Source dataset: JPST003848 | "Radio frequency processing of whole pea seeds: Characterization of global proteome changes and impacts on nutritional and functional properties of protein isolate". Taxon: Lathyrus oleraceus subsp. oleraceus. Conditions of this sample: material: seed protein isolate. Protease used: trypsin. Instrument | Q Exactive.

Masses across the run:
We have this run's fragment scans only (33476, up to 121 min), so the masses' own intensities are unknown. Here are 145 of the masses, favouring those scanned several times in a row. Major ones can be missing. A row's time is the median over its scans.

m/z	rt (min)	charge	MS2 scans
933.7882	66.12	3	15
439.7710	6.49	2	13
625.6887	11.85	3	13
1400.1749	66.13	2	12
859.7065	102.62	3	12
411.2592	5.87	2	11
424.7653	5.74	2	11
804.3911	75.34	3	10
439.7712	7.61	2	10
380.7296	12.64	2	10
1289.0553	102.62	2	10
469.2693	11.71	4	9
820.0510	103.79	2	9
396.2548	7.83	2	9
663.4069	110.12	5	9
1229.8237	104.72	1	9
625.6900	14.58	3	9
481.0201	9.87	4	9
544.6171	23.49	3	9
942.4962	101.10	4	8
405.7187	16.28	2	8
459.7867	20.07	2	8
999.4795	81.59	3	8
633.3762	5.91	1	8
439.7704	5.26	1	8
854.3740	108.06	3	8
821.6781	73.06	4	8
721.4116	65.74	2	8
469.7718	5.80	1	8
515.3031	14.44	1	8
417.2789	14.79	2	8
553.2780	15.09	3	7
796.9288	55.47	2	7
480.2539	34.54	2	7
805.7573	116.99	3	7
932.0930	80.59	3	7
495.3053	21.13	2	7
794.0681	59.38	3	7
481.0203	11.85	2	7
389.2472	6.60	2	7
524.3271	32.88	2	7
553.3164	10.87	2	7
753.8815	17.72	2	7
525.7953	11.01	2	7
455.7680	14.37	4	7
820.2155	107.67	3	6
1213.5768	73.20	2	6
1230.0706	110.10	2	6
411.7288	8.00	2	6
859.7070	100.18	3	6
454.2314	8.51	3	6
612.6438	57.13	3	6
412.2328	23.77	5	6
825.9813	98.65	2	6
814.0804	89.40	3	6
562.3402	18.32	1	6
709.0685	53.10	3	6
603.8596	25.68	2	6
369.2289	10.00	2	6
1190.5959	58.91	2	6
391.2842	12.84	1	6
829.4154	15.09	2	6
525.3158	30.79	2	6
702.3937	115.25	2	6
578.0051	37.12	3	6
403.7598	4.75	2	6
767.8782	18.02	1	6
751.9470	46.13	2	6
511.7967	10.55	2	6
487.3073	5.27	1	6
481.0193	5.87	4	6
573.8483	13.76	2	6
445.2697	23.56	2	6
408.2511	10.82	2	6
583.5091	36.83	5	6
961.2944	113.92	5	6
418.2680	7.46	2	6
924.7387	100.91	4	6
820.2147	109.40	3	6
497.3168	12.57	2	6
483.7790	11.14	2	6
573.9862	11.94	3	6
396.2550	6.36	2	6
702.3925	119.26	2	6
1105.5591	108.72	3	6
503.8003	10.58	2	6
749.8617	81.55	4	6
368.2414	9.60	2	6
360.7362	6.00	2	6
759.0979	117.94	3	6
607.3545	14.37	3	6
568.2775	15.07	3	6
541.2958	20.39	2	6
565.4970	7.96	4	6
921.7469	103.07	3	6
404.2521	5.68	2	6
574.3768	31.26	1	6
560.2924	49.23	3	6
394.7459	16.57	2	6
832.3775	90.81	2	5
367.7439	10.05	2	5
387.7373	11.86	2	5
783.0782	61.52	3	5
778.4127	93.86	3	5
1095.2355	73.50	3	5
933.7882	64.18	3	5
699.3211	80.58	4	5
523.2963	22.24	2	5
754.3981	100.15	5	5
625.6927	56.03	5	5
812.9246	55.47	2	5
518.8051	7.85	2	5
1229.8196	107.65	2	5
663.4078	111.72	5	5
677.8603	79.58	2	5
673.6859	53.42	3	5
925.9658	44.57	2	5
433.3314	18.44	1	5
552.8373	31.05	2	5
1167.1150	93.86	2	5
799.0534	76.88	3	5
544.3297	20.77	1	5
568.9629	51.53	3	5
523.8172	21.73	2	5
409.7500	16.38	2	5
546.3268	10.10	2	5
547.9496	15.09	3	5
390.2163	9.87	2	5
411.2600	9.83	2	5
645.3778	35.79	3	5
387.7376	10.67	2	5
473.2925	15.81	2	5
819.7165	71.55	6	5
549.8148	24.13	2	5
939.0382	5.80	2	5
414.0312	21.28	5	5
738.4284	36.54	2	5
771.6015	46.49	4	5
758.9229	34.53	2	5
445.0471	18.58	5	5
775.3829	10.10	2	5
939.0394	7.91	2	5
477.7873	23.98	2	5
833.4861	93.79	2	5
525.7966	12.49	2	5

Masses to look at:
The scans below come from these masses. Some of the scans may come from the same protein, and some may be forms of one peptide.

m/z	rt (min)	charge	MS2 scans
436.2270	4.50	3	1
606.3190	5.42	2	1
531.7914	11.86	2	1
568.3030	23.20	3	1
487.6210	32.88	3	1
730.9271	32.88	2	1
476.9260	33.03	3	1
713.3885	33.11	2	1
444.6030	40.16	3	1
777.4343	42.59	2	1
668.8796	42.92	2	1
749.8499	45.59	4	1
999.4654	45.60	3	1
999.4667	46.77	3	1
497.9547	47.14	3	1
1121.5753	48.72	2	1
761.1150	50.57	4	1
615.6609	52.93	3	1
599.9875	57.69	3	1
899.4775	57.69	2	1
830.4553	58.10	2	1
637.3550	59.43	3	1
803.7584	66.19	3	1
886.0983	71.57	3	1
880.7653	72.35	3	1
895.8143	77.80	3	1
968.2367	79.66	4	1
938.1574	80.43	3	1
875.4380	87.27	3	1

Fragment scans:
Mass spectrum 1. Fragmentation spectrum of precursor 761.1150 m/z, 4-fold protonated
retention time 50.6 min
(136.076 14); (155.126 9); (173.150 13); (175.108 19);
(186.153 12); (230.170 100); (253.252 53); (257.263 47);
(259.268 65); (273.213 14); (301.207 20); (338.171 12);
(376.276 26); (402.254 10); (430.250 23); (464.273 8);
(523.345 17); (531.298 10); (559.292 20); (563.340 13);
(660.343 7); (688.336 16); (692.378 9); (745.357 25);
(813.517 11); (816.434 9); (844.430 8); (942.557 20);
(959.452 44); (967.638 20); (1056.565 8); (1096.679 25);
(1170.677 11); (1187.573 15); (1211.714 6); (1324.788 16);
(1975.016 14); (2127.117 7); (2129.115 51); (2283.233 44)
Best hit: no confident match

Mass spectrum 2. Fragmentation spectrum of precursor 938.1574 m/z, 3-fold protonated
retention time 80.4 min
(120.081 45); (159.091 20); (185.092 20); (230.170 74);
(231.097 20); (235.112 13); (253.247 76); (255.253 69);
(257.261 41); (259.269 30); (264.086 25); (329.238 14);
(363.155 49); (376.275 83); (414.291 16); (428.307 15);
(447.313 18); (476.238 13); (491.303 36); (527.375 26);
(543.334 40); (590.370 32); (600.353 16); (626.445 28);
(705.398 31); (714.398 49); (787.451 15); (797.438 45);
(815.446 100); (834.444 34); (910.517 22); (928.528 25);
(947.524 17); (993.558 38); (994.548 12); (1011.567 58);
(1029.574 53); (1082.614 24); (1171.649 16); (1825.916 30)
Best hit: [+229.1629]-VVDGNTITAAFDETTTLEDVDK[+229.1629]
Confidence in the match: very strong
Competing matches: n/a
From: Glycine dehydrogenase (decarboxylating), mitochondrial (GDCSP, P26969)
What each peak is: 376.275 -> y(1) | 491.303 -> y(2) | 590.370 -> y(3) | 705.398 -> y(4) | 834.444 -> y(5) | 947.524 -> y(6) | 329.238 -> b(1) | 428.307 -> b(2) | 543.334 -> b(3) | 600.353 -> b(4) | 714.398 -> b(5) | 815.446 -> b(6) | 928.528 -> b(7) | 1029.574 -> b(8) | 1171.649 -> b(10) | 797.438 -> b(6)-H2O | 910.517 -> b(7)-H2O | 1011.567 -> b(8)-H2O | 787.451 -> a(6) | 231.097 -> int(ET) | 120.081 -> F immonium | 230.170 -> whole tag

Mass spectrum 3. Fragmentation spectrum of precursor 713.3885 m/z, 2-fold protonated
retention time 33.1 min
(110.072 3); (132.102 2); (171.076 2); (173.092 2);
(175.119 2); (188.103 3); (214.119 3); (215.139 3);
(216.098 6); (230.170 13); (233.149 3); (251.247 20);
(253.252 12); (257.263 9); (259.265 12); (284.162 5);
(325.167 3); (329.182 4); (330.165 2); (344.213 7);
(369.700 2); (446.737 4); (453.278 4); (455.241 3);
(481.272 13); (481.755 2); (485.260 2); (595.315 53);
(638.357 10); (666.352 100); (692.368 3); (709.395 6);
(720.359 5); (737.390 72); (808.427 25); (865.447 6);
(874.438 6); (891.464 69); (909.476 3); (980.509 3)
Best hit: [+229.1629]-NHNAAATAVNTL
Confidence in the match: very strong
Competing matches: n/a
From: Seed albumin protein of a late embryogenesis abundant group 1 (SCA, A0A8J9XGW9)
What each peak is: 132.102 -> y(1) | 233.149 -> y(2) | 344.213 -> b(1) | 481.272 -> b(2) | 595.315 -> b(3) | 666.352 -> b(4) | 737.390 -> b(5) | 808.427 -> b(6) | 909.476 -> b(7) | 455.241 -> b(7) 2+ | 980.509 -> b(8) | 215.139 -> y(2)-H2O | 329.182 -> y(3)-H2O | 330.165 -> y(3)-NH3 | 720.359 -> b(5)-NH3 | 891.464 -> b(7)-H2O | 481.755 -> b(8)-H2O 2+ | 453.278 -> a(2) | 638.357 -> a(4) | 709.395 -> a(5) | 173.092 -> int(AT) | 188.103 -> int(NT-CO) | 214.119 -> int(VN) | 216.098 -> int(NT) | 110.072 -> H immonium | 230.170 -> whole tag

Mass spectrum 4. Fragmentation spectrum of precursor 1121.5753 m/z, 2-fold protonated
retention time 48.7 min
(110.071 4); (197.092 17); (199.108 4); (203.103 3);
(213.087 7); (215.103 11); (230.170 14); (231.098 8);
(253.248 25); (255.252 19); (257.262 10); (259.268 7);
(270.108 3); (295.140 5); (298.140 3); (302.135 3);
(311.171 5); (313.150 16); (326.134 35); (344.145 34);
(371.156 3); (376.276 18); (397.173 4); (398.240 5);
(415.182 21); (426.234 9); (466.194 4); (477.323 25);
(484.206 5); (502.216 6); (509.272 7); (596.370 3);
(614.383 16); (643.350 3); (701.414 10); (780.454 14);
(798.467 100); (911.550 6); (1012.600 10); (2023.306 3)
Best hit: [+42.0106]-ATEASSTDPTNITIPSHTK[+229.1629]
Confidence in the match: very strong
Competing matches: n/a
From: Enoyl reductase (ER) domain-containing protein (KIW84_012628, A0A9D5BI80)
What each peak is: 376.276 -> y(1) | 477.323 -> y(2) | 614.383 -> y(3) | 701.414 -> y(4) | 798.467 -> y(5) | 911.550 -> y(6) | 1012.600 -> y(7) | 215.103 -> b(2) | 344.145 -> b(3) | 415.182 -> b(4) | 502.216 -> b(5) | 596.370 -> y(3)-H2O | 780.454 -> y(5)-H2O | 197.092 -> b(2)-H2O | 326.134 -> b(3)-H2O | 397.173 -> b(4)-H2O | 484.206 -> b(5)-H2O | 199.108 -> int(PT) | 203.103 -> int(TE-CO) | 213.087 -> int(DP) | 231.098 -> int(TE) | 295.140 -> int(PTN-H2O) | 302.135 -> int(TEA) | 313.150 -> int(PTN) | 426.234 -> int(PTNI) | 110.071 -> H immonium | 230.170 -> whole tag

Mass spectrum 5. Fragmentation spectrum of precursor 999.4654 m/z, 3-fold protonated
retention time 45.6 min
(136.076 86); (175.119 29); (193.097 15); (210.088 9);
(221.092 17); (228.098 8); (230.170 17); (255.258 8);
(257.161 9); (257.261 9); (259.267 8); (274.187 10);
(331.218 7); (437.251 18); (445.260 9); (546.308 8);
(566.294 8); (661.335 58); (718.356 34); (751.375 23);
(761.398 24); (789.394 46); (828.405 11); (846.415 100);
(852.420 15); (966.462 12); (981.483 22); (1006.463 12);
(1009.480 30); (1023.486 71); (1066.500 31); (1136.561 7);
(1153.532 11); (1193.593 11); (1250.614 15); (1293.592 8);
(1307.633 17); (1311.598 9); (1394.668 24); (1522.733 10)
Best hit: [+229.1629]-TNTDGAGYGSTGYGASGGGIGNTGQEYVR
Confidence in the match: very strong
Competing matches: n/a
From: Dehydrin DHN1 (DHN1, P28639)
What each peak is: 175.119 -> y(1) | 274.187 -> y(2) | 437.251 -> y(3) | 566.294 -> y(4) | 751.375 -> y(6) | 852.420 -> y(7) | 966.462 -> y(8) | 1023.486 -> y(9) | 1136.561 -> y(10) | 1193.593 -> y(11) | 1250.614 -> y(12) | 1307.633 -> y(13) | 1394.668 -> y(14) | 1522.733 -> y(16) | 331.218 -> b(1) | 445.260 -> b(2) | 546.308 -> b(3) | 661.335 -> b(4) | 718.356 -> b(5) | 789.394 -> b(6) | 846.415 -> b(7) | 1009.480 -> b(8) | 1066.500 -> b(9) | 1153.532 -> b(10) | 1311.598 -> b(12) | 257.161 -> y(2)-NH3 | 1006.463 -> y(9)-NH3 | 828.405 -> b(7)-H2O | 1293.592 -> b(12)-H2O | 761.398 -> a(6) | 981.483 -> a(8) | 193.097 -> int(GY-CO) | 221.092 -> int(GY) | 136.076 -> Y immonium | 230.170 -> whole tag

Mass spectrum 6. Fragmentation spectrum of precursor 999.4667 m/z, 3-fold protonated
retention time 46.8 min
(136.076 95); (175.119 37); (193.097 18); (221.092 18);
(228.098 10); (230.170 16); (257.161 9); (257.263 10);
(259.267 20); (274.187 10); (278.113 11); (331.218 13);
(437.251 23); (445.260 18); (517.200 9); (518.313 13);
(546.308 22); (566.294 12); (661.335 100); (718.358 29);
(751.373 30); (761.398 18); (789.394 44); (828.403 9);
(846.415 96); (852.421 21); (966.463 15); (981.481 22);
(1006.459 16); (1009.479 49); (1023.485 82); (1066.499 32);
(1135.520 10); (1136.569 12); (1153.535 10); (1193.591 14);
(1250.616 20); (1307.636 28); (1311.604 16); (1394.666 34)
Same precursor as scan 5. The peaks in common include scan 5's y(7), y(8), y(9), y(10), y(11), y(12), y(13) and y(14).
Best hit: [+229.1629]-TNTDGAGYGSTGYGASGGGIGNTGQEYVR
Confidence in the match: very strong
Competing matches: n/a
From: Dehydrin DHN1 (DHN1, P28639)
What each peak is: 175.119 -> y(1) | 274.187 -> y(2) | 437.251 -> y(3) | 566.294 -> y(4) | 751.373 -> y(6) | 852.421 -> y(7) | 966.463 -> y(8) | 1023.485 -> y(9) | 1136.569 -> y(10) | 1193.591 -> y(11) | 1250.616 -> y(12) | 1307.636 -> y(13) | 1394.666 -> y(14) | 331.218 -> b(1) | 445.260 -> b(2) | 546.308 -> b(3) | 661.335 -> b(4) | 718.358 -> b(5) | 789.394 -> b(6) | 846.415 -> b(7) | 1009.479 -> b(8) | 1066.499 -> b(9) | 1153.535 -> b(10) | 1311.604 -> b(12) | 257.161 -> y(2)-NH3 | 1006.459 -> y(9)-NH3 | 828.403 -> b(7)-H2O | 1135.520 -> b(10)-H2O | 518.313 -> a(3) | 761.398 -> a(6) | 981.481 -> a(8) | 193.097 -> int(GY-CO) | 221.092 -> int(GY) | 278.113 -> int(GYG) | 136.076 -> Y immonium | 230.170 -> whole tag

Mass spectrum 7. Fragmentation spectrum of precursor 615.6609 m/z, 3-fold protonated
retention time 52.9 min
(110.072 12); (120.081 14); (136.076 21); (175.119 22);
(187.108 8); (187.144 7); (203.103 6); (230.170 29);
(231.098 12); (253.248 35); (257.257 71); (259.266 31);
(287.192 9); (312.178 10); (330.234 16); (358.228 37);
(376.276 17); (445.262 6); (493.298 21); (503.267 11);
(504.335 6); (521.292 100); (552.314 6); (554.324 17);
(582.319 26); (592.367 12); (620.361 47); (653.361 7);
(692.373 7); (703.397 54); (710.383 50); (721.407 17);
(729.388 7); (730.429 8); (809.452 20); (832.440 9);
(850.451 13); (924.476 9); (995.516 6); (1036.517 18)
Best hit: [+229.1629]-GAYVTEADVGTYTIR
Confidence in the match: very strong
Competing matches: n/a
From: Isoflavone reductase (IFR, P52576)
What each peak is: 175.119 -> y(1) | 552.314 -> y(4) | 653.361 -> y(5) | 710.383 -> y(6) | 809.452 -> y(7) | 924.476 -> y(8) | 995.516 -> y(9) | 287.192 -> b(1) | 358.228 -> b(2) | 521.292 -> b(3) | 620.361 -> b(4) | 721.407 -> b(5) | 850.451 -> b(6) | 1036.517 -> b(8) | 692.373 -> y(6)-H2O | 703.397 -> b(5)-H2O | 832.440 -> b(6)-H2O | 330.234 -> a(2) | 493.298 -> a(3) | 592.367 -> a(4) | 203.103 -> int(TE-CO) | 231.098 -> int(TE) | 136.076 -> Y immonium | 230.170 -> whole tag

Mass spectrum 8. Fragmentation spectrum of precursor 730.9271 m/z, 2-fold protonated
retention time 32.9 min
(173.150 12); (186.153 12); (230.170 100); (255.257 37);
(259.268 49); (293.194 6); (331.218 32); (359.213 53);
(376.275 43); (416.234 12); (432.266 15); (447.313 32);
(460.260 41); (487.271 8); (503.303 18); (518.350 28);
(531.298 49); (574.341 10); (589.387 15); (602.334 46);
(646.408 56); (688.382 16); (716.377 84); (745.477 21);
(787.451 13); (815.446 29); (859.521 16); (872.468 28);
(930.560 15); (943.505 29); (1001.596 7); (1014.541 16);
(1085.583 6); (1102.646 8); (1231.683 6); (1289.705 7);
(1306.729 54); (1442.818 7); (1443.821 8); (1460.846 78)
Best hit: [+229.1629]-ETAANVGAAAK[+229.1629]
Confidence in the match: very strong
Competing matches: n/a
From: Seed albumin protein of a late embryogenesis abundant group 1 (SCA, A0A8J9XGW9)
What each peak is: 376.275 -> y(1) | 447.313 -> y(2) | 518.350 -> y(3) | 589.387 -> y(4) | 646.408 -> y(5) | 745.477 -> y(6) | 859.521 -> y(7) | 930.560 -> y(8) | 1001.596 -> y(9) | 1102.646 -> y(10) | 359.213 -> b(1) | 460.260 -> b(2) | 531.298 -> b(3) | 602.334 -> b(4) | 716.377 -> b(5) | 815.446 -> b(6) | 872.468 -> b(7) | 943.505 -> b(8) | 1014.541 -> b(9) | 1085.583 -> b(10) | 331.218 -> a(1) | 432.266 -> a(2) | 503.303 -> a(3) | 574.341 -> a(4) | 688.382 -> a(5) | 787.451 -> a(6) | 1460.846 -> precursor | 230.170 -> whole tag

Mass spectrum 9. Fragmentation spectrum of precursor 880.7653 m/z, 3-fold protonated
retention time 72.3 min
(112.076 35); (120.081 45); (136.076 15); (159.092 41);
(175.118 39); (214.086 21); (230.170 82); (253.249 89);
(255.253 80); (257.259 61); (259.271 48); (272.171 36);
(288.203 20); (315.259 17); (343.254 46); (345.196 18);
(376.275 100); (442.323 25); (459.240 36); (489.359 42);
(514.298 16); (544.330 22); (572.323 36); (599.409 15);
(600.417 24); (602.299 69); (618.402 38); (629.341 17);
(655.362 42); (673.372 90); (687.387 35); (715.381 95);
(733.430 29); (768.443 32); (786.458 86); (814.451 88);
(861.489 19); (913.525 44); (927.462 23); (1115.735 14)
Best hit: [+229.1629]-EENIVVFM[+15.9949]YDDIANNELNPR
Confidence in the match: strong
Competing matches: n/a
From: Legumain prodomain domain-containing protein (KIW84_042150, A0A9D4XBT9)
What each peak is: 175.118 -> y(1) | 272.171 -> y(2) | 927.462 -> y(8) | 602.299 -> b(3) | 715.381 -> b(4) | 814.451 -> b(5) | 913.525 -> b(6) | 687.387 -> a(4) | 786.458 -> a(5) | 120.081 -> F immonium | 136.076 -> Y immonium | 230.170 -> whole tag

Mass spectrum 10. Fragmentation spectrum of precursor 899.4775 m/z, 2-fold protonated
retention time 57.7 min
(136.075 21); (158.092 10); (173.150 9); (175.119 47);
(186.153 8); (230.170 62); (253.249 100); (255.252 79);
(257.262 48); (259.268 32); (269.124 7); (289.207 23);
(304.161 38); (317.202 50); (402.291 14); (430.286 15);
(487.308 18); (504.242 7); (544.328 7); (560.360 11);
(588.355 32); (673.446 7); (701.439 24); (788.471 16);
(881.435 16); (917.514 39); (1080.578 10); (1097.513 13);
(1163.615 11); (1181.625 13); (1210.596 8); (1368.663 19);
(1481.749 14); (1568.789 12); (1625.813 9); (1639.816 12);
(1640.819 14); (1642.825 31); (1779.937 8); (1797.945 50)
Best hit: [+229.1629]-SLGTLSEYTIAEER
Confidence in the match: very strong
Competing matches: n/a
From: Enoyl reductase (ER) domain-containing protein (KIW84_012628, A0A9D5BI80)
What each peak is: 175.119 -> y(1) | 304.161 -> y(2) | 504.242 -> y(4) | 881.435 -> y(7) | 1097.513 -> y(9) | 1210.596 -> y(10) | 1368.663 -> y(12) | 1481.749 -> y(13) | 317.202 -> b(1) | 430.286 -> b(2) | 487.308 -> b(3) | 588.355 -> b(4) | 701.439 -> b(5) | 788.471 -> b(6) | 917.514 -> b(7) | 1080.578 -> b(8) | 1181.625 -> b(9) | 158.092 -> y(1)-NH3 | 1163.615 -> b(9)-H2O | 289.207 -> a(1) | 402.291 -> a(2) | 560.360 -> a(4) | 673.446 -> a(5) | 1797.945 -> precursor | 136.075 -> Y immonium | 230.170 -> whole tag

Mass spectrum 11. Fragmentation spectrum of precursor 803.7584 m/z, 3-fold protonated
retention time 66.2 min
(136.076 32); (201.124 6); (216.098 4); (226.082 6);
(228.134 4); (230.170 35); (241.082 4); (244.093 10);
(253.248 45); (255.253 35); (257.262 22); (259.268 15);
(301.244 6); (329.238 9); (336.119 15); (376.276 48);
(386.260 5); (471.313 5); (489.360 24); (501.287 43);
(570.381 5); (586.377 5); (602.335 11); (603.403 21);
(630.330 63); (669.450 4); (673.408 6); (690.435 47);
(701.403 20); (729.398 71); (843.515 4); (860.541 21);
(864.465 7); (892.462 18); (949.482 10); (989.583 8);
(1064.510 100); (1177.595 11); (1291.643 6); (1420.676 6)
Best hit: [+229.1629]-VGDEVYGDINEEGLSNLK[+229.1629]
Confidence in the match: very strong
Competing matches: n/a
From: Enoyl reductase (ER) domain-containing protein (KIW84_012628, A0A9D5BI80)
What each peak is: 376.276 -> y(1) | 489.360 -> y(2) | 603.403 -> y(3) | 690.435 -> y(4) | 860.541 -> y(6) | 989.583 -> y(7) | 329.238 -> b(1) | 386.260 -> b(2) | 501.287 -> b(3) | 630.330 -> b(4) | 729.398 -> b(5) | 892.462 -> b(6) | 949.482 -> b(7) | 1064.510 -> b(8) | 1177.595 -> b(9) | 1291.643 -> b(10) | 1420.676 -> b(11) | 586.377 -> y(3)-NH3 | 673.408 -> y(4)-NH3 | 843.515 -> y(6)-NH3 | 301.244 -> a(1) | 602.335 -> a(4) | 701.403 -> a(5) | 864.465 -> a(6) | 201.124 -> int(LS) | 216.098 -> int(NE-CO) | 226.082 -> int(NE-H2O) | 228.134 -> int(IN) | 244.093 -> int(NE) | 336.119 -> int(YGD) | 136.076 -> Y immonium | 230.170 -> whole tag

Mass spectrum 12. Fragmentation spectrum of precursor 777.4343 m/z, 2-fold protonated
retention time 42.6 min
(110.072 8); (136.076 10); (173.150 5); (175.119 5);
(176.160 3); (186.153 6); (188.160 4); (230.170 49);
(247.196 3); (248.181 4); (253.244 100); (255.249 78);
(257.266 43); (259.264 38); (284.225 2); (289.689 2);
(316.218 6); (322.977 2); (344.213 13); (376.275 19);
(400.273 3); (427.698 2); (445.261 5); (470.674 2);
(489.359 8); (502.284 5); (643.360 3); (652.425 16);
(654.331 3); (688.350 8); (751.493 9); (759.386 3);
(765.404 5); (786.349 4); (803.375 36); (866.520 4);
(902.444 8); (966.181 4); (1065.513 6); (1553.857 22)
Best hit: [+229.1629]-NTGADDVYIK[+229.1629]
Confidence in the match: very strong
Competing matches: n/a
From: Coumarine and phenylpropanoid biosynthesis (KIW84_065884, A0A9D5AAD5)
What each peak is: 376.275 -> y(1) | 489.359 -> y(2) | 652.425 -> y(3) | 751.493 -> y(4) | 866.520 -> y(5) | 344.213 -> b(1) | 445.261 -> b(2) | 502.284 -> b(3) | 688.350 -> b(5) | 803.375 -> b(6) | 902.444 -> b(7) | 1065.513 -> b(8) | 786.349 -> b(6)-NH3 | 316.218 -> a(1) | 1553.857 -> precursor | 136.076 -> Y immonium | 230.170 -> whole tag

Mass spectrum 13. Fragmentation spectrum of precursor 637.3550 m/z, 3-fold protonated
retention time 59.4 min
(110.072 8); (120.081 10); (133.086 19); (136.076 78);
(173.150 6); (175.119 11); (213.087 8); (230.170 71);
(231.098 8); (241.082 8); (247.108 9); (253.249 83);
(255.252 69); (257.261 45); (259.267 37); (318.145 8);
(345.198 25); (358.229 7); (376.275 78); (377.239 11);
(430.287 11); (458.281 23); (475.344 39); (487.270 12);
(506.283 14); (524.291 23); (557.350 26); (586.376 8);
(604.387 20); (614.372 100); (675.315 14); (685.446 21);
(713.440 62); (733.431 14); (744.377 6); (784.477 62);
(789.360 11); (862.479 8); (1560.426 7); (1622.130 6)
Best hit: [+229.1629]-DLVGVAYTEEEVK[+229.1629]
Confidence in the match: very strong
Competing matches: n/a
From: Cytochrome c domain-containing protein (KIW84_012175, A0A9D5GVW0)
What each peak is: 376.275 -> y(1) | 475.344 -> y(2) | 604.387 -> y(3) | 733.431 -> y(4) | 862.479 -> y(5) | 345.198 -> b(1) | 458.281 -> b(2) | 557.350 -> b(3) | 614.372 -> b(4) | 713.440 -> b(5) | 784.477 -> b(6) | 586.376 -> y(3)-H2O | 430.287 -> a(2) | 685.446 -> a(5) | 213.087 -> int(TE-H2O) | 231.098 -> int(TE) | 136.076 -> Y immonium | 230.170 -> whole tag

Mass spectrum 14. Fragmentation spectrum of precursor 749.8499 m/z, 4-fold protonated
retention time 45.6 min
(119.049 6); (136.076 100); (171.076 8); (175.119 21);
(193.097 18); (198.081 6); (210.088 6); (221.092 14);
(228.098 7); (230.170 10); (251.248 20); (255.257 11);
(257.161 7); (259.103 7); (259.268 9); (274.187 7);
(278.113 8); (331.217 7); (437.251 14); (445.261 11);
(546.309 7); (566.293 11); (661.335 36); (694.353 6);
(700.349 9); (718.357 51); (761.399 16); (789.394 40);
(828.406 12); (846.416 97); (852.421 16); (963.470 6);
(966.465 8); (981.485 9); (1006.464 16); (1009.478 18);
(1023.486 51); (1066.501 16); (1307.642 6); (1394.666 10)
Same neutral mass as scan 5, at another charge and at about the same time. The peaks in common include that scan's y(2), y(3), y(4), y(7), y(8), y(9), y(13) and y(14).
Best hit: [+229.1629]-TNTDGAGYGSTGYGASGGGIGNTGQEYVR
Confidence in the match: very strong
Competing matches: n/a
From: Dehydrin DHN1 (DHN1, P28639)
What each peak is: 175.119 -> y(1) | 274.187 -> y(2) | 437.251 -> y(3) | 566.293 -> y(4) | 694.353 -> y(5) | 852.421 -> y(7) | 966.465 -> y(8) | 1023.486 -> y(9) | 1307.642 -> y(13) | 1394.666 -> y(14) | 331.217 -> b(1) | 445.261 -> b(2) | 546.309 -> b(3) | 661.335 -> b(4) | 718.357 -> b(5) | 789.394 -> b(6) | 846.416 -> b(7) | 1009.478 -> b(8) | 1066.501 -> b(9) | 257.161 -> y(2)-NH3 | 1006.464 -> y(9)-NH3 | 700.349 -> b(5)-H2O | 828.406 -> b(7)-H2O | 761.399 -> a(6) | 981.485 -> a(8) | 193.097 -> int(GY-CO) | 221.092 -> int(GY) | 259.103 -> int(SGGG) | 278.113 -> int(GYG) | 136.076 -> Y immonium | 230.170 -> whole tag

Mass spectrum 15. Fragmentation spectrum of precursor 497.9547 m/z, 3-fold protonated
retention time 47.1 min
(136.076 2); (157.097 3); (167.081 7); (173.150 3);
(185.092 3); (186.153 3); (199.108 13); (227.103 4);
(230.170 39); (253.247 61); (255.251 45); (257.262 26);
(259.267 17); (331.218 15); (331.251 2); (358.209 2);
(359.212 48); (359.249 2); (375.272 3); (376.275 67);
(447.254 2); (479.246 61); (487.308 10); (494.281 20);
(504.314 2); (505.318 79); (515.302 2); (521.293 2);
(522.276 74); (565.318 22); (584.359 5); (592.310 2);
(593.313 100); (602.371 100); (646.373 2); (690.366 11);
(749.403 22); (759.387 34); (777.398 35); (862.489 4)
Best hit: [+229.1629]-EYAPSIPEK[+229.1629]
Confidence in the match: very strong
Competing matches: n/a
From: Malate dehydrogenase (KIW84_063608, A0A9D5A7Y5)
What each peak is: 376.275 -> y(1) | 505.318 -> y(2) | 602.371 -> y(3) | 359.212 -> b(1) | 522.276 -> b(2) | 593.313 -> b(3) | 690.366 -> b(4) | 777.398 -> b(5) | 359.249 -> y(1)-NH3 | 487.308 -> y(2)-H2O | 584.359 -> y(3)-H2O | 759.387 -> b(5)-H2O | 331.218 -> a(1) | 494.281 -> a(2) | 565.318 -> a(3) | 749.403 -> a(5) | 157.097 -> int(PS-CO) | 167.081 -> int(PS-H2O) | 185.092 -> int(PS) | 199.108 -> int(PE-CO) | 227.103 -> int(PE) | 136.076 -> Y immonium | 230.170 -> whole tag

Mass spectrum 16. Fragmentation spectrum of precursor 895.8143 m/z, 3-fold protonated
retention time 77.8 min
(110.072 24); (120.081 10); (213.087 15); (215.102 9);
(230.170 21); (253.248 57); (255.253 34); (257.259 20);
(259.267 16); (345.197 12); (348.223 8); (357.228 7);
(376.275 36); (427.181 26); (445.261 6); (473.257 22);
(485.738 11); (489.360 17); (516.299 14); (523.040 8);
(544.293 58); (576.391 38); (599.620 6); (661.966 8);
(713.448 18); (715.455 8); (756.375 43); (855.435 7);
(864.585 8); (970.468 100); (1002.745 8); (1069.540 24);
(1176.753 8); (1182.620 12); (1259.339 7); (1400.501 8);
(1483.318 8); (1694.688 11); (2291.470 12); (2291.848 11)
Best hit: [+229.1629]-DQAPDVDVLLADADGTFHSIK[+229.1629]
Confidence in the match: very strong
Competing matches: n/a
From: Dolichyl-diphosphooligosaccharide--protein glycosyltransferase subunit 2 (KIW84_032010, A0A9D5B1D2)
What each peak is: 376.275 -> y(1) | 489.360 -> y(2) | 576.391 -> y(3) | 713.448 -> y(4) | 357.228 -> y(4) 2+ | 345.197 -> b(1) | 473.257 -> b(2) | 544.293 -> b(3) | 756.375 -> b(5) | 855.435 -> b(6) | 970.468 -> b(7) | 1069.540 -> b(8) | 1182.620 -> b(9) | 348.223 -> y(4)-H2O 2+ | 445.261 -> a(2) | 516.299 -> a(3) | 213.087 -> int(PD) | 215.102 -> int(DV) | 427.181 -> int(PDVD) | 110.072 -> H immonium | 120.081 -> F immonium | 230.170 -> whole tag

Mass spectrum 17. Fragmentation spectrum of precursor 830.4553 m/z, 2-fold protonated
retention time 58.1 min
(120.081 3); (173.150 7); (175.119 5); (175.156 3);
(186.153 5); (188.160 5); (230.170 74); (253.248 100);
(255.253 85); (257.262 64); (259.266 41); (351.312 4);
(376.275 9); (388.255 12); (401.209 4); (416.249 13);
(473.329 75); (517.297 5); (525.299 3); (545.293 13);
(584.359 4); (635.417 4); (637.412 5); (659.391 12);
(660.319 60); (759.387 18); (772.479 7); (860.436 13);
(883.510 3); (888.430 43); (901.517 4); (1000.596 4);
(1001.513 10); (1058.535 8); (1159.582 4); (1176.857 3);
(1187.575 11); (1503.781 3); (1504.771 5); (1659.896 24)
Best hit: [+229.1629]-WEDVEIGEPK[+229.1629]
Confidence in the match: very strong
Competing matches: n/a
From: Probable quinone oxidoreductase (KIW84_076259, A0A9D4VXP2)
What each peak is: 376.275 -> y(1) | 473.329 -> y(2) | 659.391 -> y(4) | 772.479 -> y(5) | 901.517 -> y(6) | 1000.596 -> y(7) | 416.249 -> b(1) | 545.293 -> b(2) | 660.319 -> b(3) | 759.387 -> b(4) | 888.430 -> b(5) | 1001.513 -> b(6) | 1058.535 -> b(7) | 1187.575 -> b(8) | 584.359 -> y(3)-H2O | 883.510 -> y(6)-H2O | 388.255 -> a(1) | 517.297 -> a(2) | 860.436 -> a(5) | 1159.582 -> a(8) | 1659.896 -> precursor | 230.170 -> whole tag

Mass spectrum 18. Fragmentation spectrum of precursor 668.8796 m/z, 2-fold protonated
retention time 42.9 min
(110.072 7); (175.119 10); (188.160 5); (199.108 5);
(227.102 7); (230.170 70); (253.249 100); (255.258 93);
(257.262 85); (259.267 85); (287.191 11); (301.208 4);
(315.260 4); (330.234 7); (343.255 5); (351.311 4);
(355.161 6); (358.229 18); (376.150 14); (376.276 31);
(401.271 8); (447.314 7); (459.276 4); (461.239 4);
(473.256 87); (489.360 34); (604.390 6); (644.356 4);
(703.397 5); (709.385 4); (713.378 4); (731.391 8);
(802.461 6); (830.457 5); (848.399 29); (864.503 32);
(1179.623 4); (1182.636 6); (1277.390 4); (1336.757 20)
Best hit: [+229.1629]-GADPYDIK[+229.1629]
Confidence in the match: very strong
Competing matches: n/a
From: Tubulin-specific chaperone A (KIW84_065988, A0A9D4WH15)
What each peak is: 376.276 -> y(1) | 489.360 -> y(2) | 604.390 -> y(3) | 864.503 -> y(5) | 287.191 -> b(1) | 358.229 -> b(2) | 473.256 -> b(3) | 848.399 -> b(6) | 330.234 -> a(2) | 1336.757 -> precursor | 376.150 -> int(DPY) | 230.170 -> whole tag

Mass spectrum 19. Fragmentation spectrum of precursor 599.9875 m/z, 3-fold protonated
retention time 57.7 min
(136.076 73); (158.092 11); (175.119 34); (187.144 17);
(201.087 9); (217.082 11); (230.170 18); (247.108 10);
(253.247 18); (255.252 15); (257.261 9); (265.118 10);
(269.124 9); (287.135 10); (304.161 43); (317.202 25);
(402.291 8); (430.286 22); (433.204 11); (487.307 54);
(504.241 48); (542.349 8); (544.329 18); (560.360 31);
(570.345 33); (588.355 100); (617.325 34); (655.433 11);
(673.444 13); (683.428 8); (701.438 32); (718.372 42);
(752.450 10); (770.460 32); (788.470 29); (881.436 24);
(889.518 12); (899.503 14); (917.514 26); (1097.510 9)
The same neutral mass as scan 10, in a different charge state and at about the same time. Shared peaks include that scan's b(5), b(6), b(7), y(1), y(2), y(4), y(7) and y(9).
Best hit: [+229.1629]-SLGTLSEYTIAEER
Confidence in the match: very strong
Competing matches: n/a
From: Enoyl reductase (ER) domain-containing protein (KIW84_012628, A0A9D5BI80)
What each peak is: 175.119 -> y(1) | 304.161 -> y(2) | 433.204 -> y(3) | 504.241 -> y(4) | 617.325 -> y(5) | 718.372 -> y(6) | 881.436 -> y(7) | 1097.510 -> y(9) | 317.202 -> b(1) | 430.286 -> b(2) | 487.307 -> b(3) | 588.355 -> b(4) | 701.438 -> b(5) | 788.470 -> b(6) | 917.514 -> b(7) | 158.092 -> y(1)-NH3 | 287.135 -> y(2)-NH3 | 570.345 -> b(4)-H2O | 683.428 -> b(5)-H2O | 770.460 -> b(6)-H2O | 899.503 -> b(7)-H2O | 402.291 -> a(2) | 560.360 -> a(4) | 673.444 -> a(5) | 889.518 -> a(7) | 201.087 -> int(AE) | 217.082 -> int(SE) | 247.108 -> int(YT-H2O) | 265.118 -> int(YT) | 136.076 -> Y immonium | 230.170 -> whole tag

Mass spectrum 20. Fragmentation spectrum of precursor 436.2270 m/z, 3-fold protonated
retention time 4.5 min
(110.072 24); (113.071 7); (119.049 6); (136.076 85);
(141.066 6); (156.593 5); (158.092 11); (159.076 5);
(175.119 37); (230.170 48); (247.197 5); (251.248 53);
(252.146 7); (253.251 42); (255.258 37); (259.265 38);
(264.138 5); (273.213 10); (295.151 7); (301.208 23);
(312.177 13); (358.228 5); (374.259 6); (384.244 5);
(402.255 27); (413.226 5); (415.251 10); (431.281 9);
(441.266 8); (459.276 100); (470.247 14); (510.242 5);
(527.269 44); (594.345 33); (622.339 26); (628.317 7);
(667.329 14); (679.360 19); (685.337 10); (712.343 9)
Best hit: [+229.1629]-ATGYGTGGTHR
Confidence in the match: very strong
Competing matches: n/a
From: Seed albumin protein of a late embryogenesis abundant group 1 (SCA, A0A8J9XGW9)
What each peak is: 175.119 -> y(1) | 312.177 -> y(2) | 156.593 -> y(2) 2+ | 413.226 -> y(3) | 470.247 -> y(4) | 527.269 -> y(5) | 264.138 -> y(5) 2+ | 628.317 -> y(6) | 685.337 -> y(7) | 301.208 -> b(1) | 402.255 -> b(2) | 459.276 -> b(3) | 622.339 -> b(4) | 679.360 -> b(5) | 158.092 -> y(1)-NH3 | 295.151 -> y(2)-NH3 | 510.242 -> y(5)-NH3 | 667.329 -> y(7)-H2O | 384.244 -> b(2)-H2O | 441.266 -> b(3)-H2O | 273.213 -> a(1) | 374.259 -> a(2) | 431.281 -> a(3) | 594.345 -> a(4) | 141.066 -> int(TG-H2O) | 159.076 -> int(TG) | 110.072 -> H immonium | 136.076 -> Y immonium | 230.170 -> whole tag

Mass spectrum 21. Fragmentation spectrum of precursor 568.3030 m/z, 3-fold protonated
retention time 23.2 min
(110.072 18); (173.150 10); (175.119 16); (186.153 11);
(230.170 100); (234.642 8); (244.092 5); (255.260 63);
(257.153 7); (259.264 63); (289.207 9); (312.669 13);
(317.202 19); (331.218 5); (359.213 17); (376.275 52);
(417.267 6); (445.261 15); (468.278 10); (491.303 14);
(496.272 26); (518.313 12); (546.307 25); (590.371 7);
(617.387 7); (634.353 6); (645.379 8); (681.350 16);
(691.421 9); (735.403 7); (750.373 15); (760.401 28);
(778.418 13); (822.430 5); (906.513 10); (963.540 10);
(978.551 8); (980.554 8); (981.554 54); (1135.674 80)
Best hit: [+229.1629]-EHQGSLSTSSSVVR
Confidence in the match: very strong
Competing matches: n/a
From: Dolichyl-diphosphooligosaccharide--protein glycosyltransferase subunit 2 (KIW84_032010, A0A9D5B1D2)
What each peak is: 175.119 -> y(1) | 634.353 -> y(6) | 735.403 -> y(7) | 822.430 -> y(8) | 359.213 -> b(1) | 496.272 -> b(2) | 312.669 -> b(3) 2+ | 681.350 -> b(4) | 750.373 -> b(5)-H2O | 331.218 -> a(1) | 468.278 -> a(2) | 110.072 -> H immonium | 230.170 -> whole tag

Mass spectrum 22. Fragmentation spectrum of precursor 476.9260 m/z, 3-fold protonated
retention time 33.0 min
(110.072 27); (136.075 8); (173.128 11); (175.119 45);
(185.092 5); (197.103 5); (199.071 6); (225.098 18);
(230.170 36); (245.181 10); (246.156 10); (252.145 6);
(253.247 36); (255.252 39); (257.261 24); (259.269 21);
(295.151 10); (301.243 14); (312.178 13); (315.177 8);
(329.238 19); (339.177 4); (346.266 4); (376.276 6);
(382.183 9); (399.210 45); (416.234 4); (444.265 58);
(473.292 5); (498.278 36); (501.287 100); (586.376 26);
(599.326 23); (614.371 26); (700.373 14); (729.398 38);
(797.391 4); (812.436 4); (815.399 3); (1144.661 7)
Best hit: [+229.1629]-VDGIDTTVSHR
Confidence in the match: very strong
Competing matches: n/a
From: Prolyl endopeptidase (KIW84_066336, A0A9D5ABH3)
What each peak is: 175.119 -> y(1) | 312.178 -> y(2) | 399.210 -> y(3) | 498.278 -> y(4) | 599.326 -> y(5) | 700.373 -> y(6) | 815.399 -> y(7) | 329.238 -> b(1) | 444.265 -> b(2) | 501.287 -> b(3) | 614.371 -> b(4) | 729.398 -> b(5) | 295.151 -> y(2)-NH3 | 382.183 -> y(3)-NH3 | 797.391 -> y(7)-H2O | 812.436 -> b(6)-H2O | 301.243 -> a(1) | 473.292 -> a(3) | 586.376 -> a(4) | 197.103 -> int(SH-CO) | 225.098 -> int(SH) | 110.072 -> H immonium | 230.170 -> whole tag

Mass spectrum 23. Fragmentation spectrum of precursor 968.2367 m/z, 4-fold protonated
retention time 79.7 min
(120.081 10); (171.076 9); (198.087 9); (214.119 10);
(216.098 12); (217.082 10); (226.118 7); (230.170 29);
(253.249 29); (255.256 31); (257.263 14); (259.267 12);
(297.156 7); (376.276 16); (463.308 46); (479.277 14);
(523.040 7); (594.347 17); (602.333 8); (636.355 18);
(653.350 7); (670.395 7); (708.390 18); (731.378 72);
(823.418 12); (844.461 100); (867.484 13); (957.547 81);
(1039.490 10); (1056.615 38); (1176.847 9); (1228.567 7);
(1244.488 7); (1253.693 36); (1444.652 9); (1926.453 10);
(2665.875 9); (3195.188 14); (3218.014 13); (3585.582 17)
Best hit: [+229.1629]-VGSEELIVNTLVTGNSEELNVSESTSEDNMSK[+229.1629]
Confidence in the match: strong
Competing matches: n/a
From: Class IV aminotransferase (KIW84_065631, A0A9D4WF87)
What each peak is: 376.276 -> y(1) | 463.308 -> y(2) | 594.347 -> y(3) | 708.390 -> y(4) | 823.418 -> y(5) | 1039.490 -> y(7) | 602.333 -> b(4) | 731.378 -> b(5) | 844.461 -> b(6) | 957.547 -> b(7) | 1056.615 -> b(8) | 1253.693 -> b(10)-H2O | 198.087 -> int(NT-H2O) | 214.119 -> int(VN) | 216.098 -> int(NT) | 217.082 -> int(SE) | 230.170 -> whole tag

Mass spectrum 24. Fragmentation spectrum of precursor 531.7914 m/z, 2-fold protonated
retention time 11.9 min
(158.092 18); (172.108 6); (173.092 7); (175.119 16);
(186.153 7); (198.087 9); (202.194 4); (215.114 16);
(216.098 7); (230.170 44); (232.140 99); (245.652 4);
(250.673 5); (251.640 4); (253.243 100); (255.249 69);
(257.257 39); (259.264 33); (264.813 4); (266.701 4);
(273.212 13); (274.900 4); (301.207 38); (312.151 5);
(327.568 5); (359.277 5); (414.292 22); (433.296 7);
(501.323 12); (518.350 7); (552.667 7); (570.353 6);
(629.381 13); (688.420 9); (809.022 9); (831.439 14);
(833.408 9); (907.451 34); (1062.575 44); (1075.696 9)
Best hit: [+229.1629]-ALSQSDGR
Confidence in the match: strong
Competing matches: n/a
From: Dolichyl-diphosphooligosaccharide--protein glycosyltransferase subunit 2 (KIW84_032010, A0A9D5B1D2)
What each peak is: 175.119 -> y(1) | 232.140 -> y(2) | 301.207 -> b(1) | 414.292 -> b(2) | 501.323 -> b(3) | 629.381 -> b(4) | 831.439 -> b(6) | 158.092 -> y(1)-NH3 | 215.114 -> y(2)-NH3 | 273.212 -> a(1) | 1062.575 -> precursor | 230.170 -> whole tag

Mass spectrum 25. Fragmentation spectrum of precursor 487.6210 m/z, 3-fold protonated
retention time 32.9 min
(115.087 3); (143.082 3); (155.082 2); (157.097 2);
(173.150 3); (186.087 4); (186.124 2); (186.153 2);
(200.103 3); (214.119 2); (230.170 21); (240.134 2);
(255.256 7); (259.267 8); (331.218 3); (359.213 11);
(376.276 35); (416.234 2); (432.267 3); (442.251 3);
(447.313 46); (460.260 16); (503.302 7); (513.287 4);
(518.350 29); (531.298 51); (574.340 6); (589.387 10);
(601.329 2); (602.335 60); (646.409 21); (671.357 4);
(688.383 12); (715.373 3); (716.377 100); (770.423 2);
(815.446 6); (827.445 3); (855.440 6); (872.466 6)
The same neutral mass as scan 8, in a different charge state and at about the same time. The peaks in common include that scan's b(5), b(6), b(7), y(1), y(2), y(3), y(4) and y(5).
Best hit: [+229.1629]-ETAANVGAAAK[+229.1629]
Confidence in the match: very strong
Competing matches: n/a
From: Seed albumin protein of a late embryogenesis abundant group 1 (SCA, A0A8J9XGW9)
What each peak is: 376.276 -> y(1) | 447.313 -> y(2) | 518.350 -> y(3) | 589.387 -> y(4) | 646.409 -> y(5) | 359.213 -> b(1) | 460.260 -> b(2) | 531.298 -> b(3) | 602.335 -> b(4) | 716.377 -> b(5) | 815.446 -> b(6) | 872.466 -> b(7) | 442.251 -> b(2)-H2O | 513.287 -> b(3)-H2O | 855.440 -> b(7)-NH3 | 331.218 -> a(1) | 432.267 -> a(2) | 503.302 -> a(3) | 574.340 -> a(4) | 688.383 -> a(5) | 115.087 -> int(AA-CO) | 143.082 -> int(AA) | 157.097 -> int(VG) | 186.087 -> int(AN) | 186.124 -> int(NV-CO) | 200.103 -> int(GAA) | 214.119 -> int(NV) | 230.170 -> whole tag

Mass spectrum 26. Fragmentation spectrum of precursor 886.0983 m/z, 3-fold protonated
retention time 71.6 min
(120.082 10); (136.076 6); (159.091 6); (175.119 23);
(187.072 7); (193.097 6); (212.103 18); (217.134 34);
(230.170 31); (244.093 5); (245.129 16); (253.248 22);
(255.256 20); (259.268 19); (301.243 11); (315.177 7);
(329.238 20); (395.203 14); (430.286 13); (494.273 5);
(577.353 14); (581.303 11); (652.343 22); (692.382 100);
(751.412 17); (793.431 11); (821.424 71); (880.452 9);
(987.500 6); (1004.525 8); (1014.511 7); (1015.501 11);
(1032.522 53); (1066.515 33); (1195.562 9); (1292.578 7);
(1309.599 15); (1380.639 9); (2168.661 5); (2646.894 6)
Best hit: [+229.1629]-VTFDEPNPFANEGEEVASVGYR
Confidence in the match: very strong
Competing matches: n/a
From: Eukaryotic translation initiation factor 3 subunit D (KIW84_030647, A0A9D4XPX7)
What each peak is: 175.119 -> y(1) | 395.203 -> y(3) | 494.273 -> y(4) | 581.303 -> y(5) | 652.343 -> y(6) | 751.412 -> y(7) | 880.452 -> y(8) | 1066.515 -> y(10) | 1195.562 -> y(11) | 1309.599 -> y(12) | 1380.639 -> y(13) | 329.238 -> b(1) | 430.286 -> b(2) | 577.353 -> b(3) | 692.382 -> b(4) | 821.424 -> b(5) | 1032.522 -> b(7) | 1292.578 -> y(12)-NH3 | 1014.511 -> b(7)-H2O | 1015.501 -> b(7)-NH3 | 301.243 -> a(1) | 793.431 -> a(5) | 1004.525 -> a(7) | 187.072 -> int(EG) | 212.103 -> int(PN) | 217.134 -> int(PF-CO) | 244.093 -> int(NE) | 245.129 -> int(PF) | 120.082 -> F immonium | 136.076 -> Y immonium | 230.170 -> whole tag

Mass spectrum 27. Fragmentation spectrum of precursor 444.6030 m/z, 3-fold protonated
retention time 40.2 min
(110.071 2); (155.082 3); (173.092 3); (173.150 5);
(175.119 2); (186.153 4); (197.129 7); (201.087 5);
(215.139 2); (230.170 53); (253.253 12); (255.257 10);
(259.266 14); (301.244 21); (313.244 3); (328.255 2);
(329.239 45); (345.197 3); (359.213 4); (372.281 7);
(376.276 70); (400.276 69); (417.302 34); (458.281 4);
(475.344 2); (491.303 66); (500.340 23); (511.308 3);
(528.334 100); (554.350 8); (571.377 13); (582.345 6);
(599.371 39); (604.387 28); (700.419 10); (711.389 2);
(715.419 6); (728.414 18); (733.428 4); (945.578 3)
Best hit: [+229.1629]-VAQAELDK[+229.1629]
Confidence in the match: very strong
Competing matches: n/a
From: Seed albumin protein of a late embryogenesis abundant group 1 (SCA, A0A8J9XGW9)
What each peak is: 376.276 -> y(1) | 491.303 -> y(2) | 604.387 -> y(3) | 733.428 -> y(4) | 329.239 -> b(1) | 400.276 -> b(2) | 528.334 -> b(3) | 599.371 -> b(4) | 728.414 -> b(5) | 715.419 -> y(4)-H2O | 511.308 -> b(3)-NH3 | 582.345 -> b(4)-NH3 | 711.389 -> b(5)-NH3 | 301.244 -> a(1) | 372.281 -> a(2) | 500.340 -> a(3) | 571.377 -> a(4) | 700.419 -> a(5) | 173.092 -> int(AE-CO) | 201.087 -> int(AE) | 230.170 -> whole tag

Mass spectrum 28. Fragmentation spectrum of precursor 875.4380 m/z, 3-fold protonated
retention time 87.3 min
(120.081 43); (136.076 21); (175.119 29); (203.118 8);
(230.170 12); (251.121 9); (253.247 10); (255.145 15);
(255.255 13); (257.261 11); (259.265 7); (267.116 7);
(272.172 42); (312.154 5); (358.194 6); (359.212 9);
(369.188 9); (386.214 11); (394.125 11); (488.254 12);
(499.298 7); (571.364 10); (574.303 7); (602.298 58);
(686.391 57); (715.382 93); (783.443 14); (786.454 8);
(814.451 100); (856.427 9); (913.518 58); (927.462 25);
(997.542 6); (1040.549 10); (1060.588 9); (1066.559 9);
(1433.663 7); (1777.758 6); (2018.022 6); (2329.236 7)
Compared with scan 9, this peptide measures about 15.98 Da lighter. Shared peaks include that scan's b(3), b(4), b(5), b(6), y(1), y(2) and y(8).
Best hit: [+229.1629]-EENIVVFMYDDIANNELNPR
Confidence in the match: very strong
Competing matches: n/a
From: Legumain prodomain domain-containing protein (KIW84_042150, A0A9D4XBT9)
What each peak is: 175.119 -> y(1) | 272.172 -> y(2) | 386.214 -> y(3) | 499.298 -> y(4) | 856.427 -> y(7) | 927.462 -> y(8) | 1040.549 -> y(9) | 1433.663 -> y(12) | 359.212 -> b(1) | 488.254 -> b(2) | 602.298 -> b(3) | 715.382 -> b(4) | 814.451 -> b(5) | 913.518 -> b(6) | 1060.588 -> b(7) | 255.145 -> y(2)-NH3 | 369.188 -> y(3)-NH3 | 574.303 -> a(3) | 786.454 -> a(5) | 394.125 -> int(YDD) | 120.081 -> F immonium | 136.076 -> Y immonium | 230.170 -> whole tag

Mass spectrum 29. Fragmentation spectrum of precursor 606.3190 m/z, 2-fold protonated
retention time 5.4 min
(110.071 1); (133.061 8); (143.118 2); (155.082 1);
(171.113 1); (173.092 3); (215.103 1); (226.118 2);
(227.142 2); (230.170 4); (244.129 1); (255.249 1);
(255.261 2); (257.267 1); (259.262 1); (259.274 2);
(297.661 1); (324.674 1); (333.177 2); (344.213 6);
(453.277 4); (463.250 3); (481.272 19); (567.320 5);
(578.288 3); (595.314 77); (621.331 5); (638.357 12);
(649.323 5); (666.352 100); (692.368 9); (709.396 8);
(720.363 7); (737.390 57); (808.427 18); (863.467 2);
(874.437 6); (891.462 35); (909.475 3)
Relative to scan 3, this peptide measures about 214.14 Da lighter. Recurring here: that scan's b(1), b(2), b(3), b(4), b(5), b(6) and b(7).
Best hit: [+229.1629]-NHNAAATAVN
Confidence in the match: very strong
Competing matches: n/a
From: Seed albumin protein of a late embryogenesis abundant group 1 (SCA, A0A8J9XGW9)
What each peak is: 133.061 -> y(1) | 344.213 -> b(1) | 481.272 -> b(2) | 595.314 -> b(3) | 666.352 -> b(4) | 737.390 -> b(5) | 808.427 -> b(6) | 909.475 -> b(7) | 215.103 -> y(2)-NH3 | 578.288 -> b(3)-NH3 | 649.323 -> b(4)-NH3 | 720.363 -> b(5)-NH3 | 891.462 -> b(7)-H2O | 453.277 -> a(2) | 567.320 -> a(3) | 638.357 -> a(4) | 709.396 -> a(5) | 143.118 -> int(AV-CO) | 155.082 -> int(AT-H2O) | 171.113 -> int(AV) | 173.092 -> int(AT) | 226.118 -> int(AAT-H2O) | 244.129 -> int(AAT) | 110.071 -> H immonium | 230.170 -> whole tag

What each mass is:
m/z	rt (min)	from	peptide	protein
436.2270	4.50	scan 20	[+229.1629]-ATGYGTGGTHR	SCA
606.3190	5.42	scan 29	[+229.1629]-NHNAAATAVN	SCA
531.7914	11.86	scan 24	[+229.1629]-ALSQSDGR	Dolichyl-diphosphooligosaccharide--protein glycosyltransferase subunit 2 (A0A9D5B1D2)
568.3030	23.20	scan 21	[+229.1629]-EHQGSLSTSSSVVR	Dolichyl-diphosphooligosaccharide--protein glycosyltransferase subunit 2 (A0A9D5B1D2)
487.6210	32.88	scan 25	[+229.1629]-ETAANVGAAAK[+229.1629]	SCA
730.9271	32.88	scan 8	[+229.1629]-ETAANVGAAAK[+229.1629]	SCA
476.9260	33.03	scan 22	[+229.1629]-VDGIDTTVSHR	Prolyl endopeptidase (A0A9D5ABH3)
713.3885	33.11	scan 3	[+229.1629]-NHNAAATAVNTL	SCA
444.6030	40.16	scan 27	[+229.1629]-VAQAELDK[+229.1629]	SCA
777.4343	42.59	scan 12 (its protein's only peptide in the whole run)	[+229.1629]-NTGADDVYIK[+229.1629]	Coumarine and phenylpropanoid biosynthesis (A0A9D5AAD5) (rests on one peptide)
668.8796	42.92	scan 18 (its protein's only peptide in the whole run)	[+229.1629]-GADPYDIK[+229.1629]	Tubulin-specific chaperone A (A0A9D4WH15) (rests on one peptide)
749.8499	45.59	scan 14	[+229.1629]-TNTDGAGYGSTGYGASGGGIGNTGQEYVR	DHN1
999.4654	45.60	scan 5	[+229.1629]-TNTDGAGYGSTGYGASGGGIGNTGQEYVR	DHN1
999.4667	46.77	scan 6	[+229.1629]-TNTDGAGYGSTGYGASGGGIGNTGQEYVR	DHN1
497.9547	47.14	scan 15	[+229.1629]-EYAPSIPEK[+229.1629]	Malate dehydrogenase (A0A9D5A7Y5)
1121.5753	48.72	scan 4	[+42.0106]-ATEASSTDPTNITIPSHTK[+229.1629]	Enoyl reductase (ER) domain-containing protein (A0A9D5BI80)
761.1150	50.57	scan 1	unknown	-
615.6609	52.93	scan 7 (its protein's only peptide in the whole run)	[+229.1629]-GAYVTEADVGTYTIR	IFR (rests on one peptide)
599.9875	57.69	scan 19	[+229.1629]-SLGTLSEYTIAEER	Enoyl reductase (ER) domain-containing protein (A0A9D5BI80)
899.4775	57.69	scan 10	[+229.1629]-SLGTLSEYTIAEER	Enoyl reductase (ER) domain-containing protein (A0A9D5BI80)
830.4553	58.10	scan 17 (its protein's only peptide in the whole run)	[+229.1629]-WEDVEIGEPK[+229.1629]	Probable quinone oxidoreductase (A0A9D4VXP2) (rests on one peptide)
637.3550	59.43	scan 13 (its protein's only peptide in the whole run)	[+229.1629]-DLVGVAYTEEEVK[+229.1629]	Cytochrome c domain-containing protein (A0A9D5GVW0) (rests on one peptide)
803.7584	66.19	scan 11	[+229.1629]-VGDEVYGDINEEGLSNLK[+229.1629]	Enoyl reductase (ER) domain-containing protein (A0A9D5BI80)
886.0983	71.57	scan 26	[+229.1629]-VTFDEPNPFANEGEEVASVGYR	Eukaryotic translation initiation factor 3 subunit D (A0A9D4XPX7)
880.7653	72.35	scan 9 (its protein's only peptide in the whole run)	[+229.1629]-EENIVVFM[+15.9949]YDDIANNELNPR	Legumain prodomain domain-containing protein (A0A9D4XBT9) (rests on one peptide)
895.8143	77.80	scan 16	[+229.1629]-DQAPDVDVLLADADGTFHSIK[+229.1629]	Dolichyl-diphosphooligosaccharide--protein glycosyltransferase subunit 2 (A0A9D5B1D2)
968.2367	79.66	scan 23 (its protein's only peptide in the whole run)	[+229.1629]-VGSEELIVNTLVTGNSEELNVSESTSEDNMSK[+229.1629]	Class IV aminotransferase (A0A9D4WF87) (rests on one peptide)
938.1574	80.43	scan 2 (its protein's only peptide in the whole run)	[+229.1629]-VVDGNTITAAFDETTTLEDVDK[+229.1629]	GDCSP (rests on one peptide)
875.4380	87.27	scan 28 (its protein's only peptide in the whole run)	[+229.1629]-EENIVVFMYDDIANNELNPR	Legumain prodomain domain-containing protein (A0A9D4XBT9) (rests on one peptide)

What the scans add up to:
- Scans 3, 8, 20, 25, 27 and 29: 5 peptides of Seed albumin protein of a late embryogenesis abundant group 1 (SCA, A0A8J9XGW9). These scans cover residues 6-16, 52-59, 64-75 and 91-101 of its 101 residues.
- Scans 4, 10, 11 and 19: 3 peptides of Enoyl reductase (ER) domain-containing protein (KIW84_012628, A0A9D5BI80). These scans cover residues 2-20 and 102-133 of its 328 residues.
- Scans 16, 21 and 24: 3 peptides of Dolichyl-diphosphooligosaccharide--protein glycosyltransferase subunit 2 (KIW84_032010, A0A9D5B1D2). These scans cover residues 139-167 and 238-251 of its 687 residues.